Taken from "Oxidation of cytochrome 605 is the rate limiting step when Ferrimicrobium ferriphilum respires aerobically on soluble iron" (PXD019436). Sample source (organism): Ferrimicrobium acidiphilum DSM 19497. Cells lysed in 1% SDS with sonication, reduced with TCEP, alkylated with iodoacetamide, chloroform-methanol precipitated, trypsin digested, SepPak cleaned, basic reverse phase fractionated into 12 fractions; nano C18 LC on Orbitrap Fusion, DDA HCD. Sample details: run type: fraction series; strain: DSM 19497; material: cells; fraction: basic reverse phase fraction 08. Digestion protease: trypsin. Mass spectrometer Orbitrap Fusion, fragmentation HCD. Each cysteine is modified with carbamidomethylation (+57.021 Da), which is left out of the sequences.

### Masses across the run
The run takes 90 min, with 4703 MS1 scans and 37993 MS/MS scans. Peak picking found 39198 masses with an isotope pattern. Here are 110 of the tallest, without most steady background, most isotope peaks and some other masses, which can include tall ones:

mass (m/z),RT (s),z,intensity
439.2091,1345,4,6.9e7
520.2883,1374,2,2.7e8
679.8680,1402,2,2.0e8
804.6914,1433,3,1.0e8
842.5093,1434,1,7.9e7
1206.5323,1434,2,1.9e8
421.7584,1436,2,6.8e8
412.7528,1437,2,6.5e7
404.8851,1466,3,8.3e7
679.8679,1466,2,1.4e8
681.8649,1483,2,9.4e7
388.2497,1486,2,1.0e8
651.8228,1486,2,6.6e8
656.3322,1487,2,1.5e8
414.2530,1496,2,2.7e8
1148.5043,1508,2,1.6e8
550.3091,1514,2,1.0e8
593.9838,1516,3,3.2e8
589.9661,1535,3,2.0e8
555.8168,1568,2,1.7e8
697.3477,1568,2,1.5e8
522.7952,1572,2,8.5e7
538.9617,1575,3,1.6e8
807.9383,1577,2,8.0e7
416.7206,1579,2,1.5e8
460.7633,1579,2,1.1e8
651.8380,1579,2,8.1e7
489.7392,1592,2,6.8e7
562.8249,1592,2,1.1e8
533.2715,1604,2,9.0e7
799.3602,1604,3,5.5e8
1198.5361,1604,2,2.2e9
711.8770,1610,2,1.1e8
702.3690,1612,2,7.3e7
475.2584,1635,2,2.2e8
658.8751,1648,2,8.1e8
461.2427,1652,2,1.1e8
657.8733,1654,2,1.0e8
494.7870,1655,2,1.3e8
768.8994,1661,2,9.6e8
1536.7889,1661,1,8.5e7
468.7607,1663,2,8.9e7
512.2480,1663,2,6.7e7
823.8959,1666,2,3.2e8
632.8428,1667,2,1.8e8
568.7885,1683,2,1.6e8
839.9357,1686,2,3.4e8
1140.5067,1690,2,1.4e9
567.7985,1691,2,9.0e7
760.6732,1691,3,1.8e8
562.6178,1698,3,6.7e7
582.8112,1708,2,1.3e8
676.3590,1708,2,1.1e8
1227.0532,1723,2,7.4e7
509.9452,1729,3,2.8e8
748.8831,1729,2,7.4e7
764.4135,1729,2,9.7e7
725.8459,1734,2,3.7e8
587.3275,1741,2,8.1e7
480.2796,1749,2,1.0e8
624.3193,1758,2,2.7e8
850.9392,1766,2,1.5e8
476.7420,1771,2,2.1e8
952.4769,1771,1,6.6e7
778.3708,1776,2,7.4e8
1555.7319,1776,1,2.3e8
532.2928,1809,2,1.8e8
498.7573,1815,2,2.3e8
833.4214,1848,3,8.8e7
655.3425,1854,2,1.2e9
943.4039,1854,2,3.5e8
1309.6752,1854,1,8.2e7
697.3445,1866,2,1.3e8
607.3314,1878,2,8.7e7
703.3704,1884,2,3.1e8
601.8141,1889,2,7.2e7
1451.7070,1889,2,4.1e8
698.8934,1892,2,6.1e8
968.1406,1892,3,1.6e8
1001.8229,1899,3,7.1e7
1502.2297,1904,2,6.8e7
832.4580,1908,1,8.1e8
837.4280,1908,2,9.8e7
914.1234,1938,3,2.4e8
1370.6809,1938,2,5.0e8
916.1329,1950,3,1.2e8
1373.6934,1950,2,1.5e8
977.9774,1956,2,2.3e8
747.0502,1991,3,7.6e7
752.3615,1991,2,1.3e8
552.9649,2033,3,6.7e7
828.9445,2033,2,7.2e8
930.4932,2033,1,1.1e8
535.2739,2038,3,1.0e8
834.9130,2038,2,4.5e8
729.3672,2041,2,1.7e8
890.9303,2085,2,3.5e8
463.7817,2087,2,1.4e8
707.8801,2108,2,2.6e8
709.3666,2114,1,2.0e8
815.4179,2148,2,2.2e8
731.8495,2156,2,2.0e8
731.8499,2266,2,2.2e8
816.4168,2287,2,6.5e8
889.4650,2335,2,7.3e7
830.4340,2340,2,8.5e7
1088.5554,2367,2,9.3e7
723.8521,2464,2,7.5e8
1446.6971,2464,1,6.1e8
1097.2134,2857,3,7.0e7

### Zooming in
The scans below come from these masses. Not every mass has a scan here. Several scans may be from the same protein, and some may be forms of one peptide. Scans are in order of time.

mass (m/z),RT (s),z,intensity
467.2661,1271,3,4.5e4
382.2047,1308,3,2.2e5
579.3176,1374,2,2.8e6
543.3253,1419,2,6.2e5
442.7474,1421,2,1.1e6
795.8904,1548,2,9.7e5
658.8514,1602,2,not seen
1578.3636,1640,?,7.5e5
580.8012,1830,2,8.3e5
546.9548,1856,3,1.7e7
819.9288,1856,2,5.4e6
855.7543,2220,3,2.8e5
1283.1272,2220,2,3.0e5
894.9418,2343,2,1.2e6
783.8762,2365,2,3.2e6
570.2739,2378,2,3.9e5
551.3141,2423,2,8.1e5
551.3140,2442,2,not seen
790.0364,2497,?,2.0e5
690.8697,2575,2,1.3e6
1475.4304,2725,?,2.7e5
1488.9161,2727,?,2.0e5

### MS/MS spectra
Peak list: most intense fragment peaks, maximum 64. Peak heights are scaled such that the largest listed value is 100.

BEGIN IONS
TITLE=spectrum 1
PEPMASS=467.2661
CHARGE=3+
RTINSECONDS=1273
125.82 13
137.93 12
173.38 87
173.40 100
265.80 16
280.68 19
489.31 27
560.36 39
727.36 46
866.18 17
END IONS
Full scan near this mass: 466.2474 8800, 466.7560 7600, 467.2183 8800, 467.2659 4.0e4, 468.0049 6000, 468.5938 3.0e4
Assigned peaks: y4 (489.31), y5 +A (560.36), y5(2+) (280.68), b6 (727.36)
Sequences that fit:
#1 RPVVCDIASVKR - very likely, 90%

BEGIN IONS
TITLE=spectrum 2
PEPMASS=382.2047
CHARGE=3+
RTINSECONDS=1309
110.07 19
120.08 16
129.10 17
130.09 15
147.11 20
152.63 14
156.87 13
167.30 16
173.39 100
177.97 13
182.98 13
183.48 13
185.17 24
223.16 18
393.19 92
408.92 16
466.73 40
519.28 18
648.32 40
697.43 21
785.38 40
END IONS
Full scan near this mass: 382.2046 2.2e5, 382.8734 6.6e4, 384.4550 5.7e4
Assigned peaks: y1 +K (147.11), y5 (519.28), y6 +E (648.32), y7 +H (785.38), y7(2+) (393.19), y8(2+) +F (466.73), y1-H2O (129.10), y1-NH3 (130.09), a2 (185.17), H immonium (110.07), F immonium (120.08)
Sequences that fit:
#1 VLFHEGDTVK - near certain, 99%

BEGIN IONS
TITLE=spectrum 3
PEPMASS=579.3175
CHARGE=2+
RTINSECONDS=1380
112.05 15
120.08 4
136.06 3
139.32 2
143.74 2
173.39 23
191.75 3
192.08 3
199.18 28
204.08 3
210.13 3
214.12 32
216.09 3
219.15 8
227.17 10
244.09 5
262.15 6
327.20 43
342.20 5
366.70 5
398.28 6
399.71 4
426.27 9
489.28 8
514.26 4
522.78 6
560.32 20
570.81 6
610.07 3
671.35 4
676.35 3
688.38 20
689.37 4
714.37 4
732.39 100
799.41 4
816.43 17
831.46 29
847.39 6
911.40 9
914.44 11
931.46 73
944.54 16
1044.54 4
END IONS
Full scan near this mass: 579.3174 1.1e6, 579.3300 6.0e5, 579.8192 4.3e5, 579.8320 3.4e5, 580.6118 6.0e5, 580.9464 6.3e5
Assigned peaks: y2 +SR (262.15), y4 +NL (489.28), y5 +A (560.32), y6 +Q (688.38), y7 +Q (816.43), y8 +D (931.46), y9 +L (1044.54), y9(2+) (522.78), b2 +LL (227.17), b3 +D (342.20), y6-NH3 (671.35), y7-NH3 (799.41), y7-H2O(2+) (399.71), y8-NH3 (914.44), y9-NH3(2+) (514.26), a2 (199.18), parent-NH3(2+) (570.81)
Sequences that fit:
#1 LLDQQANLSR - near certain, 99%

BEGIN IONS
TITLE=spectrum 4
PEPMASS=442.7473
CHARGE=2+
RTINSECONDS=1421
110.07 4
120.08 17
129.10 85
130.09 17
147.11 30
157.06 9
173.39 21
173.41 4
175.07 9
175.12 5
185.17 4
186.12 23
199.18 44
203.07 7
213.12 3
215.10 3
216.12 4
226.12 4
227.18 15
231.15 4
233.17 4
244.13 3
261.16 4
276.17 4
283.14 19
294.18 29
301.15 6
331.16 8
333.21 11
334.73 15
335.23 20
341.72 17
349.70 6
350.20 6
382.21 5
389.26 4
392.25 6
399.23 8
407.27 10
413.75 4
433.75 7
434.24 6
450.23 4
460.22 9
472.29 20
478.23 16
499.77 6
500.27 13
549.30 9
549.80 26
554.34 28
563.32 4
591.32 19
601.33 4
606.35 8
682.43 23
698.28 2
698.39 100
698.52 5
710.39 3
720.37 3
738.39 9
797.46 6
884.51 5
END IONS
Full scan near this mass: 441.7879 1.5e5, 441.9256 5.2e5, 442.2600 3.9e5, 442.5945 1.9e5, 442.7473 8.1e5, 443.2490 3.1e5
Assigned peaks: y1 +K (147.11), y2 +F (294.18), y3 +I (407.27), y4 +F (554.34), y5 +K (682.43), y5(2+) (341.72), y6 +D (797.46), y6(2+) (399.23), b2 +SD (203.07), b3 +K (331.16), b4 +F (478.23), b5 +I (591.32), b6 +F (738.39), y1-H2O (129.10), y1-NH3 (130.09), y2-H2O (276.17), y3-H2O (389.26), y5-NH3(2+) (333.21), b4-H2O (460.22), b6-H2O (720.37), a2 (175.07), a4 (450.23), a5 (563.32), a6 (710.39), parent-H2O(2+) (433.75), parent-NH3(2+) (434.24), F immonium (120.08)
Sequences that fit:
#1 SDKFIFK - near certain, 99%

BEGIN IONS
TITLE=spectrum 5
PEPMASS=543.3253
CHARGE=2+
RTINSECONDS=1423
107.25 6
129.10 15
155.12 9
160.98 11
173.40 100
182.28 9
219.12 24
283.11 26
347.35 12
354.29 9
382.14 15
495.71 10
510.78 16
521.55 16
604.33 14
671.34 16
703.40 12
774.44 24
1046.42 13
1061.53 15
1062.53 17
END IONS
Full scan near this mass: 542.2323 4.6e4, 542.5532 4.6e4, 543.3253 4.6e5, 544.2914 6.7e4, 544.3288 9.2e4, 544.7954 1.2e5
Assigned peaks: y6 (703.40), y7 +A (774.44)
Sequences that fit:
#1 IVVADSRVAR - toss-up, 60%

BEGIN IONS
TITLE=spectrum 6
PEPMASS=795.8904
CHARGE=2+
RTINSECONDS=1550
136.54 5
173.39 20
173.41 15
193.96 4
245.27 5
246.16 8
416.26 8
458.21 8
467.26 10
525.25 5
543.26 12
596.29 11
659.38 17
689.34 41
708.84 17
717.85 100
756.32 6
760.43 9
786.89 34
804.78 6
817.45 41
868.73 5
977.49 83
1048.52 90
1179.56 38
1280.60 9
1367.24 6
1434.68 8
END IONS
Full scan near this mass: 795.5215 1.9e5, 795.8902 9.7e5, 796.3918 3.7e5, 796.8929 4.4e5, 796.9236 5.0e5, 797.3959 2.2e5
Assigned peaks: y2 +AR (246.16), y4 +AV (416.26), y7 +GSV (659.38), y8 +T (760.43), y9 +G (817.45), y10 +C (977.49), y11 +A (1048.52), y12 +M (1179.56), y14(2+) +PT (689.34), y15 +G (1434.68), y15(2+) (717.85), b6 (543.26), y15-H2O(2+) (708.84), b6-H2O (525.25), b7-H2O (596.29), b8-H2O (756.32), parent-H2O(2+) (786.89)
Sequences that fit:
#1 GVGPTMACGTGSVAVAR - near certain, 99%

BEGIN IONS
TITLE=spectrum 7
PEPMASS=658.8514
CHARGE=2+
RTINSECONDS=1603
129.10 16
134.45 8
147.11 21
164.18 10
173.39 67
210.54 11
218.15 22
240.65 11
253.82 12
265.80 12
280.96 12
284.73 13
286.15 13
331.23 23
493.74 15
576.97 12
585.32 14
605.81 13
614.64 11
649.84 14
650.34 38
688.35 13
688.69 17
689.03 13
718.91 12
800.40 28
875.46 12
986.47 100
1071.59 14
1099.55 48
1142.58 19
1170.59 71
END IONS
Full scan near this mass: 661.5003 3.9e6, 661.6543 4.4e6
Assigned peaks: y1 +K (147.11), y2 +A (218.15), y3 +L (331.23), b2 +RE (286.15), b4 +WL (585.32), b7 +SGA (800.40), b9 +GE (986.47), b9(2+) (493.74), b10 +L (1099.55), b11 +A (1170.59), y1-H2O (129.10), y11-H2O (1142.58), parent-H2O(2+) (649.84), parent-NH3(2+) (650.34)
Sequences that fit:
#1 REWLSGAGELAK - near certain, 99%

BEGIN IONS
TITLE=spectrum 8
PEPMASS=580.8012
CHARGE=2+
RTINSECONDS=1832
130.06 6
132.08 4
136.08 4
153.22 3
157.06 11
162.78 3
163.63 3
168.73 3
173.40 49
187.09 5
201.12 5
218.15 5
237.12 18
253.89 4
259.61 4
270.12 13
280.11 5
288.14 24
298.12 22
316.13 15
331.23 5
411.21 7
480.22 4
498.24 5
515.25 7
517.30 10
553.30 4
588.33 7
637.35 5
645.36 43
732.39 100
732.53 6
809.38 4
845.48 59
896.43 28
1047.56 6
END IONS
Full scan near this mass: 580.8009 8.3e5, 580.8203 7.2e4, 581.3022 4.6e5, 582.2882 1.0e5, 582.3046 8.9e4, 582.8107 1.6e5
Assigned peaks: y2 +AK (218.15), y3 +L (331.23), y5 +GE (517.30), y6 +A (588.33), y7 +G (645.36), y8 +S (732.39), y9 +L (845.48), b2 +EW (316.13), y2-NH3 (201.12), b2-H2O (298.12), b3-H2O (411.21), b4-H2O (498.24), a2 (288.14)
Sequences that fit:
#1 EWLSGAGELAK - near certain, 99%

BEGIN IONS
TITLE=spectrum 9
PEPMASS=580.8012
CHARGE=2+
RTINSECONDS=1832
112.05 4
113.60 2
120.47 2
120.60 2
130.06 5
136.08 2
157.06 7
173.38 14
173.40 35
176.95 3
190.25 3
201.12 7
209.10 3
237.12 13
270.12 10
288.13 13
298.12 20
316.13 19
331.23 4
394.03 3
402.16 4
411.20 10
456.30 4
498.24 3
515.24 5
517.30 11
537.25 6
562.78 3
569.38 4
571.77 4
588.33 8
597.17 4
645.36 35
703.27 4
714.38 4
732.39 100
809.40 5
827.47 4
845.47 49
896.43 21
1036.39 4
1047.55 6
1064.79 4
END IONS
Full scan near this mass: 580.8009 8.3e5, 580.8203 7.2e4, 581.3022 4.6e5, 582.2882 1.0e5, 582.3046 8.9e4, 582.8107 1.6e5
Same precursor as scan 8 and at about the same time. The peaks in common include that scan's b2, y3, y5, y6, y7, y8 and y9.
Assigned peaks: y3 +LAK (331.23), y5 +GE (517.30), y6 +A (588.33), y7 +G (645.36), y8 +S (732.39), y9 +L (845.47), b2 +EW (316.13), y2-NH3 (201.12), y8-H2O (714.38), y9-H2O (827.47), b2-H2O (298.12), b3-H2O (411.20), a2 (288.13)
Sequences that fit:
#1 EWLSGAGELAK - near certain, 99%

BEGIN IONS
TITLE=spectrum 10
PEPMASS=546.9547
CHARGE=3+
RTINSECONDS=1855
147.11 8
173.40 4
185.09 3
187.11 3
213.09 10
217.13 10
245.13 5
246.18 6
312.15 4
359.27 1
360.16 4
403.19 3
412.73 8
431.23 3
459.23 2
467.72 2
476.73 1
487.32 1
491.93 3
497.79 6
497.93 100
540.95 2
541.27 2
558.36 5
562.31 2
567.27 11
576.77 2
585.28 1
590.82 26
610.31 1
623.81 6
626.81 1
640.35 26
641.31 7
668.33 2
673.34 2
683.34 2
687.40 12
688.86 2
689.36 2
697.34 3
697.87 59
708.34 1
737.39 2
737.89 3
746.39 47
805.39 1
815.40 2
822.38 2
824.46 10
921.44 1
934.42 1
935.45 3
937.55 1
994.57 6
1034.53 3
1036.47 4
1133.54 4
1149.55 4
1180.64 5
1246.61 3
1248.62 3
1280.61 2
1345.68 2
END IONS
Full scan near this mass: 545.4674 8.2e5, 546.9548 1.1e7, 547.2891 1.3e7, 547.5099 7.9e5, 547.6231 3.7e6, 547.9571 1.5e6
Assigned peaks: y1 +K (147.11), y2 +V (246.18), y3 +I (359.27), y4 +Q (487.32), y5 +A (558.36), y6 +E (687.40), y7 +H (824.46), y7(2+) (412.73), y8 +L (937.55), y9 +G (994.57), y9(2+) (497.79), y10(2+) +E (562.31), y11 +G (1180.64), y11(2+) (590.82), y12(2+) +V (640.35), y13(2+) +D (697.87), y14(2+) +P (746.39), y14(3+) (497.93), b2 +FP (245.13), b3 +D (360.16), b4 +V (459.23), b8 (815.40), b9(2+) +H (476.73), b11(2+) +EA (576.77), b13(2+) +QI (697.34), y13-H2O(2+) (688.86), y13-NH3(2+) (689.36), y14-H2O(2+) (737.39), y14-NH3(2+) (737.89), b9-H2O(2+) (467.72), a2 (217.13), a4 (431.23), parent-H2O(3+) (540.95), internal PD-CO (185.09), internal PD (213.09), internal PDV (312.15)
Sequences that fit:
#1 FPDVGEGLHEAQIVK - near certain, 99%

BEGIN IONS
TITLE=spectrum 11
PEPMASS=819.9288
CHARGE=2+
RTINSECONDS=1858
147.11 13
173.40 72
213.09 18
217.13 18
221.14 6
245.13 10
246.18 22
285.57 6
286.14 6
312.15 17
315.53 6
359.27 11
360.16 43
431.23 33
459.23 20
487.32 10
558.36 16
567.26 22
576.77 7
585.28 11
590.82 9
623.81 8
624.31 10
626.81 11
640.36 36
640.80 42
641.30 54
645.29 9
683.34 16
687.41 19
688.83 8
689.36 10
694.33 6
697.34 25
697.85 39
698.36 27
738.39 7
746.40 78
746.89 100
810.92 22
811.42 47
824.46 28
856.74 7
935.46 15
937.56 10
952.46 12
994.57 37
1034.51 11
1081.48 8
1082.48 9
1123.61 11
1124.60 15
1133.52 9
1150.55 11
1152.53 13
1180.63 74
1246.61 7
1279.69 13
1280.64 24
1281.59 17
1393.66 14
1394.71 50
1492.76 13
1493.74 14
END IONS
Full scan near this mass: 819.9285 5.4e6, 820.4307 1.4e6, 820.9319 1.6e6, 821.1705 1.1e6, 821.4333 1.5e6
The same neutral mass as scan 10, in a different charge state and at about the same time. The peaks in common include that scan's y6, y7, y8, y9, y11, y11(2+), y12(2+) and y14(2+).
Assigned peaks: y1 +K (147.11), y2 +V (246.18), y3 +I (359.27), y4 +Q (487.32), y5 +A (558.36), y6 +E (687.41), y7 +H (824.46), y8 +L (937.56), y9 +G (994.57), y10 +E (1123.61), y11 +G (1180.63), y11(2+) (590.82), y12 +V (1279.69), y12(2+) (640.36), y14(2+) +PD (746.40), b2 +FP (245.13), b3 +D (360.16), b4 +V (459.23), b6 +GE (645.29), b9 +GLH (952.46), b10 +E (1081.48), b11 +A (1152.53), b11(2+) (576.77), b12(2+) +Q (640.80), b13 +I (1393.66), b13(2+) (697.34), b14 +V (1492.76), y13-NH3(2+) (689.36), b13-NH3(2+) (688.83), a2 (217.13), a4 (431.23), parent-H2O(2+) (810.92), parent-NH3(2+) (811.42), internal PD (213.09), internal VGE (286.14), internal PDV (312.15), b12(2+)+i (641.30), y14(2+)+i (746.89), b10+i (1082.48)
Sequences that fit:
#1 FPDVGEGLHEAQIVK - near certain, 99%

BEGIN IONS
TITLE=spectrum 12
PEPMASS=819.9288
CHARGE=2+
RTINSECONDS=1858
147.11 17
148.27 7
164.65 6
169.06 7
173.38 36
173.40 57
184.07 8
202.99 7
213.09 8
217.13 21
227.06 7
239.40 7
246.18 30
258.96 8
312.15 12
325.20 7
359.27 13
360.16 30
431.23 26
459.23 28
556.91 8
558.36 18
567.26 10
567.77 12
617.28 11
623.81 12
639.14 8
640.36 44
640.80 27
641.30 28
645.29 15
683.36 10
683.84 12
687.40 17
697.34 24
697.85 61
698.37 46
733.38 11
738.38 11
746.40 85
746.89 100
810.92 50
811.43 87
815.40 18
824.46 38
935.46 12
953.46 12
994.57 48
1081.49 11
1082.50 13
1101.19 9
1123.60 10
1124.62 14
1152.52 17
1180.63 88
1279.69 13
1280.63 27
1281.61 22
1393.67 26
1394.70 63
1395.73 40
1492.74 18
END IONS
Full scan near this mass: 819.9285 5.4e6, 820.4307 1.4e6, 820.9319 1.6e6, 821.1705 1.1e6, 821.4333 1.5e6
The same precursor as scan 11 and at about the same time. Recurring here: that scan's y6, y7, y9, y10, y11, y12, y12(2+) and y14(2+).
Assigned peaks: y1 +K (147.11), y2 +V (246.18), y3 +I (359.27), y5 +AQ (558.36), y6 +E (687.40), y7 +H (824.46), y9 +GL (994.57), y10 +E (1123.60), y11 +G (1180.63), y12 +V (1279.69), y12(2+) (640.36), y14(2+) +PD (746.40), b3 +FPD (360.16), b4 +V (459.23), b6 +GE (645.29), b8 +GL (815.40), b10 +HE (1081.49), b11 +A (1152.52), b12(2+) +Q (640.80), b13 +I (1393.67), b13(2+) (697.34), b14 +V (1492.74), b11-H2O(2+) (567.77), a2 (217.13), a4 (431.23), parent-H2O(2+) (810.92), parent-NH3(2+) (811.43), internal PD (213.09), internal PDV (312.15), b12(2+)+i (641.30), y14(2+)+i (746.89), b10+i (1082.50)
Sequences that fit:
#1 FPDVGEGLHEAQIVK - near certain, 99%

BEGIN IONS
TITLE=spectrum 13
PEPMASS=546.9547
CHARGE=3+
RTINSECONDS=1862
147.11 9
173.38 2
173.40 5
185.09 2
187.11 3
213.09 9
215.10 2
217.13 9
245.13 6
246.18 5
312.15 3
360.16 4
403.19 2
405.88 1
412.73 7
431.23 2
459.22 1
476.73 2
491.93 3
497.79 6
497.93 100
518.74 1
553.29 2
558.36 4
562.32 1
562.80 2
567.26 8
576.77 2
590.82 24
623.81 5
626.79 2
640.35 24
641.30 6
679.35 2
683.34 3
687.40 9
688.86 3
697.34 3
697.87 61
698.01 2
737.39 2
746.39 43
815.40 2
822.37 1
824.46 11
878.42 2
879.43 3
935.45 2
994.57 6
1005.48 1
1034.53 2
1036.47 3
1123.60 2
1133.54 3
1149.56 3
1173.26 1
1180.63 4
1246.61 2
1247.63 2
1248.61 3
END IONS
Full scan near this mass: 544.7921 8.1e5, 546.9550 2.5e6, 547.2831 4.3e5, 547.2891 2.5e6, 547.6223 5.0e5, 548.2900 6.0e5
The same precursor as scan 10 and at about the same time. Shared peaks include scan 10's y9(2+), y10(2+), y11, y11(2+), y12(2+), y13(2+), y14(2+) and y14(3+).
Assigned peaks: y1 +K (147.11), y2 +V (246.18), y5 +AQI (558.36), y6 +E (687.40), y7 +H (824.46), y7(2+) (412.73), y9 +GL (994.57), y9(2+) (497.79), y10 +E (1123.60), y10(2+) (562.32), y11 +G (1180.63), y11(2+) (590.82), y12(2+) +V (640.35), y13(2+) +D (697.87), y14(2+) +P (746.39), y14(3+) (497.93), b2 +FP (245.13), b3 +D (360.16), b4 +V (459.22), b8 (815.40), b9(2+) +H (476.73), b11(2+) +EA (576.77), b13(2+) +QI (697.34), y13-H2O(2+) (688.86), y14-H2O(2+) (737.39), a2 (217.13), a4 (431.23), internal PD-CO (185.09), internal DV-CO (187.11), internal PD (213.09), internal DV (215.10), internal PDV (312.15)
Sequences that fit:
#1 FPDVGEGLHEAQIVK - near certain, 99%

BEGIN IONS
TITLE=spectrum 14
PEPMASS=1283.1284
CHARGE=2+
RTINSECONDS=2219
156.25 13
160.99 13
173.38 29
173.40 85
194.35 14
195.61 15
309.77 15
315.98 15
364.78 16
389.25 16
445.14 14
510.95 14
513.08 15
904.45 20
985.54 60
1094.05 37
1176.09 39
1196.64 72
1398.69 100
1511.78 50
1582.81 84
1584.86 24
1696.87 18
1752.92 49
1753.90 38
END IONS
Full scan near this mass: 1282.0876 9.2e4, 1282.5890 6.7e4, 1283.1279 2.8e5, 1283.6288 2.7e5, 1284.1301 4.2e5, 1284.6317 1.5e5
Assigned peaks: y3 +LTR (389.25), y8 (985.54), y10 +PN (1196.64), y12 +DS (1398.69), y13 +I (1511.78), y14 +A (1582.81), y16 +GL (1752.92), y20(2+) (1094.05)
Sequences that fit:
#1 SQYPSSYGLAIDSPNPEQEILTR - very likely, 90%

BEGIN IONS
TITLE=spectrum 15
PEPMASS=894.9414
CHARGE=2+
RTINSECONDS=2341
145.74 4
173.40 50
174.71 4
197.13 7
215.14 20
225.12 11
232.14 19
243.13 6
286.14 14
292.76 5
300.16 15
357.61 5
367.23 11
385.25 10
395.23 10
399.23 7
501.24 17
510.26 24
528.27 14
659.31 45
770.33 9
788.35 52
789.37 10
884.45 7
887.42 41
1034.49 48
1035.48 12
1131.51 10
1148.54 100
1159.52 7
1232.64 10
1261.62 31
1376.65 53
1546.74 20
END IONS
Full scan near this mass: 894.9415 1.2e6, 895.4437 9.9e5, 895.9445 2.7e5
Assigned peaks: y2 +GR (232.14), y5 +GPD (501.24), y7 +GT (659.31), y8 +E (788.35), y9 +V (887.42), y10 +F (1034.49), y11 +N (1148.54), y12 +I (1261.62), y13 +D (1376.65), y15 +GL (1546.74), b2 +EL (243.13), b3 +G (300.16), b5 +LD (528.27), y11-NH3 (1131.51), b2-H2O (225.12), b4-H2O (395.23), b5-H2O (510.26), b8-H2O (884.45), a2 (215.14), internal GLD (286.14), internal LGLD (399.23)
Sequences that fit:
#1 ELGLDINFVEGTGPDGR - near certain, 99%

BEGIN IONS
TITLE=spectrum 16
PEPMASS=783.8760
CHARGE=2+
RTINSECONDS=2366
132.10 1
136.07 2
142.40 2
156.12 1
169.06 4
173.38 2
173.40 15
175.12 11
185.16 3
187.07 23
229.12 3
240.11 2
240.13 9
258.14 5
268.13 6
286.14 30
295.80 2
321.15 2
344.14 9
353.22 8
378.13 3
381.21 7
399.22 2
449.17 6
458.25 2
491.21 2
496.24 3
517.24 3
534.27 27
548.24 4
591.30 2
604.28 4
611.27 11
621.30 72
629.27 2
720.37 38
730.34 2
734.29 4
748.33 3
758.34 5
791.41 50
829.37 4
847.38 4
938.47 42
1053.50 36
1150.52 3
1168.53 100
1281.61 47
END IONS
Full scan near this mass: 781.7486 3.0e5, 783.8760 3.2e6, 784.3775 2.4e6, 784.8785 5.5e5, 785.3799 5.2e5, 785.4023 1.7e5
Assigned peaks: y1 +R (175.12), y4 +PFD (534.27), y5 +S (621.30), y6 +V (720.37), y7 +A (791.41), y8 +F (938.47), y9 +D (1053.50), y10 +D (1168.53), y11 +I (1281.61), b2 +EG (187.07), b3 +V (286.14), b4 +I (399.22), b6 +DD (629.27), b8 +FA (847.38), y4-NH3 (517.24), y5-NH3 (604.28), y10-H2O (1150.52), b2-H2O (169.06), b3-H2O (268.13), b4-H2O (381.21), b5-H2O (496.24), b6-H2O (611.27), b7-H2O (758.34), b8-H2O (829.37), a3 (258.14), internal ID (229.12), internal IDD (344.14), internal DDFA (449.17), internal IDDF (491.21)
Sequences that fit:
#1 EGVIDDFAVSPFDR - near certain, 99%

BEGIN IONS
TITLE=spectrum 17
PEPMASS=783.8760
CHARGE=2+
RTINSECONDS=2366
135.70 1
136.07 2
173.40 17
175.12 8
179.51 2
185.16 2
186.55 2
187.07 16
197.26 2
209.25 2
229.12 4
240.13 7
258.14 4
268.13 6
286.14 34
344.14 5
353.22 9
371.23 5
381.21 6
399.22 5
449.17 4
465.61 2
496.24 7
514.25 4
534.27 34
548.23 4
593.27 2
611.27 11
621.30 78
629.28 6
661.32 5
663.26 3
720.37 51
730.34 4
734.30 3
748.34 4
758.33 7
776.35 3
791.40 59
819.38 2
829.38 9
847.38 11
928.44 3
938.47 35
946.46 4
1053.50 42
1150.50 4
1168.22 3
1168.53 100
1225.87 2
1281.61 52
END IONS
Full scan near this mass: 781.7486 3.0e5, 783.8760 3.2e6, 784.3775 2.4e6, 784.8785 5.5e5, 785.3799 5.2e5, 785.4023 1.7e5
Same precursor as scan 16 and at about the same time. The peaks in common include scan 16's y4, y5, y6, y7, y8, y9, y10 and y11.
Assigned peaks: y1 +R (175.12), y4 +PFD (534.27), y5 +S (621.30), y6 +V (720.37), y7 +A (791.40), y8 +F (938.47), y9 +D (1053.50), y10 +D (1168.53), y11 +I (1281.61), b2 +EG (187.07), b3 +V (286.14), b4 +I (399.22), b5 +D (514.25), b6 +D (629.28), b7 +F (776.35), b8 +A (847.38), b9 +V (946.46), b3-H2O (268.13), b4-H2O (381.21), b5-H2O (496.24), b6-H2O (611.27), b7-H2O (758.33), b8-H2O (829.38), b9-H2O (928.44), a3 (258.14), a4 (371.23), a8 (819.38), internal ID (229.12), internal IDD (344.14), internal DDFA (449.17)
Sequences that fit:
#1 EGVIDDFAVSPFDR - near certain, 99%

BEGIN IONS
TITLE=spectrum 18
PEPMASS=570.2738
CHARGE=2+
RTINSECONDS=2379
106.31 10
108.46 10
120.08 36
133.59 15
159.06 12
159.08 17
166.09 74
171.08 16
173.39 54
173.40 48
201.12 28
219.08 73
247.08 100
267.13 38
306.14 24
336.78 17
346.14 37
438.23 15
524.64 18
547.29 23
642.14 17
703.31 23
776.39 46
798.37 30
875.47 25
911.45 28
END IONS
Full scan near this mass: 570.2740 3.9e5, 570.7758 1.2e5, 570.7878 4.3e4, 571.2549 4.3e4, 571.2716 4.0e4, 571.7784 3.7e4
Assigned peaks: y1 +F (166.09), y2 +T (267.13), b2 +DM (247.08), b3 +V (346.14), b6 +TQQ (703.31), y3-H2O (306.14), y5-H2O (547.29), y7-H2O (776.39), y8-H2O (875.47), a2 (219.08), internal GT (159.08), internal VT (201.12), F immonium (120.08)
Sequences that fit:
#1 DMVTQQLGTF - near certain, 99%

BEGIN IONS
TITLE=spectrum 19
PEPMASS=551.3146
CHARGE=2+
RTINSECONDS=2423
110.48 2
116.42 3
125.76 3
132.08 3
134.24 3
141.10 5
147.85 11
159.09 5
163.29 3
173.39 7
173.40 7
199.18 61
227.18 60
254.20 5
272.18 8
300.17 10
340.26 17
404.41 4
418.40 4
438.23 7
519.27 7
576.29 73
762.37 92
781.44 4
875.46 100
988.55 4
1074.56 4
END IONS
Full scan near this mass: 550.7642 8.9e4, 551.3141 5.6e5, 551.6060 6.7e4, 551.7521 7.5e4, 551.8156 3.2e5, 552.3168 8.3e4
Assigned peaks: y4 (519.27), y5 +G (576.29), y6 +W (762.37), y7 +L (875.46), y7(2+) (438.23), b2 +LI (227.18), b3 +L (340.26), a2 (199.18), internal LW-CO (272.18), internal LW (300.17), W immonium (159.09)
Sequences that fit:
#1 LILWGTWGR - near certain, 99%

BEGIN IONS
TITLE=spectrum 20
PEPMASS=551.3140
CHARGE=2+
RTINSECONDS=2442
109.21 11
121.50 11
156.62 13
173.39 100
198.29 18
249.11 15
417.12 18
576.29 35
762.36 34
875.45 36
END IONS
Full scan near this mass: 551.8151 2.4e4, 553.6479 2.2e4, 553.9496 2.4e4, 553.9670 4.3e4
The same precursor as scan 19 and at about the same time. Recurring here: that scan's y5, y6 and y7.
Assigned peaks: y5 (576.29), y6 +W (762.36), y7 +L (875.45)
Sequences that fit:
#1 LILWGTWGR - very likely, 90%

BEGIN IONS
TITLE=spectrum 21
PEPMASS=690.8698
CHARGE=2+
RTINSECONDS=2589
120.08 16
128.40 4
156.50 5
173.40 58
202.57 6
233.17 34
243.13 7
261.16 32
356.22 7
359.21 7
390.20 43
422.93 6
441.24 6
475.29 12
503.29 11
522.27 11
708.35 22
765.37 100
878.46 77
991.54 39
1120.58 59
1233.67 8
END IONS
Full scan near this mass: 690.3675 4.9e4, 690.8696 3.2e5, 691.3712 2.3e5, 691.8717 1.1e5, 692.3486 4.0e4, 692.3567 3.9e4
Assigned peaks: y3 +SPR (359.21), y4 +Y (522.27), y5 +W (708.35), y6 +G (765.37), y7 +I (878.46), y8 +I (991.54), y9 +E (1120.58), y10 +L (1233.67), b2 +FL (261.16), b3 +E (390.20), b4 +I (503.29), a2 (233.17), a4 (475.29), internal LE (243.13), internal LEI (356.22), F immonium (120.08)
Sequences that fit:
#1 FLEIIGWYSPR - near certain, 99%

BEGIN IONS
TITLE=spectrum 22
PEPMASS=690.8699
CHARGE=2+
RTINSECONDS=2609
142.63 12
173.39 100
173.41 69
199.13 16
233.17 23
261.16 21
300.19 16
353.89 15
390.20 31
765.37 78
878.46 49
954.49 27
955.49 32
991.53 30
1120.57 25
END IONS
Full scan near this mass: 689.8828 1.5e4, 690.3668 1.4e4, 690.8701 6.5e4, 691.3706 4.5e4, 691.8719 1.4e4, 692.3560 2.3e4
Same precursor as scan 21 and at about the same time. The peaks in common include scan 21's b2, b3, y6, y7, y8 and y9.
Assigned peaks: y6 (765.37), y7 +I (878.46), y8 +I (991.53), y9 +E (1120.57), b2 +FL (261.16), b3 +E (390.20), a2 (233.17)
Sequences that fit:
#1 FLEIIGWYSPR - very likely, 90%

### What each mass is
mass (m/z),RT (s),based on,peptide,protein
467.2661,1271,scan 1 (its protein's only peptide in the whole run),RPVVCDIASVKR,Prephenate dehydrogenase (A0A0D8FRH6) (rests on one peptide)
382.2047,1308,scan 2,VLFHEGDTVK,pdhC2
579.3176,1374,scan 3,LLDQQANLSR,desK2
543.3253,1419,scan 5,IVVADSRVAR (uncertain),"rpsP, if the peptide is right"
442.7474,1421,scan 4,SDKFIFK,nqo8
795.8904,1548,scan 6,GVGPTMACGTGSVAVAR,miaA
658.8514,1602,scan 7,REWLSGAGELAK,aroB
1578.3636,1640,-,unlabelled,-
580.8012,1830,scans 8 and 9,EWLSGAGELAK,aroB
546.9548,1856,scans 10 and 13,FPDVGEGLHEAQIVK,pdhC2
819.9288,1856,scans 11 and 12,FPDVGEGLHEAQIVK,pdhC2
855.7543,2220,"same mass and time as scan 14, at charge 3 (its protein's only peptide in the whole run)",SQYPSSYGLAIDSPNPEQEILTR,mca2 (rests on one peptide)
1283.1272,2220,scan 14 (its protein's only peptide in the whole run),SQYPSSYGLAIDSPNPEQEILTR,mca2 (rests on one peptide)
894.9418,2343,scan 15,ELGLDINFVEGTGPDGR,pdhC2
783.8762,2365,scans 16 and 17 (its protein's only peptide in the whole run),EGVIDDFAVSPFDR,srrA (rests on one peptide)
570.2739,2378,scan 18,DMVTQQLGTF,nqo8
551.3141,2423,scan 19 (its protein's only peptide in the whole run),LILWGTWGR,pgdA (rests on one peptide)
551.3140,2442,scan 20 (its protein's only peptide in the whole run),LILWGTWGR,pgdA (rests on one peptide)
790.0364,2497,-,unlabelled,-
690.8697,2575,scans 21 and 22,FLEIIGWYSPR,rpsP
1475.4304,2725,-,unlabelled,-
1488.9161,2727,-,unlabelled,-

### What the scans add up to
- Scans 2, 10, 11, 12, 13 and 15: 3 peptides of Dihydrolipoamide acetyltransferase component of pyruvate dehydrogenase complex (pdhC2, A0A0D8FX82). These scans cover residues 5-19, 57-66 and 129-145 of its 424 residues.
- Scans 4 and 18: 2 peptides of NADH-quinone oxidoreductase subunit H (nqo8, A0A0D8FWK4). These scans cover residues 83-89 and 192-201 of its 405 residues.
- Scans 7, 8 and 9: 2 peptides of 3-dehydroquinate synthase (aroB, A0A0D8FR81). These scans cover residues 187-198 of its 368 residues.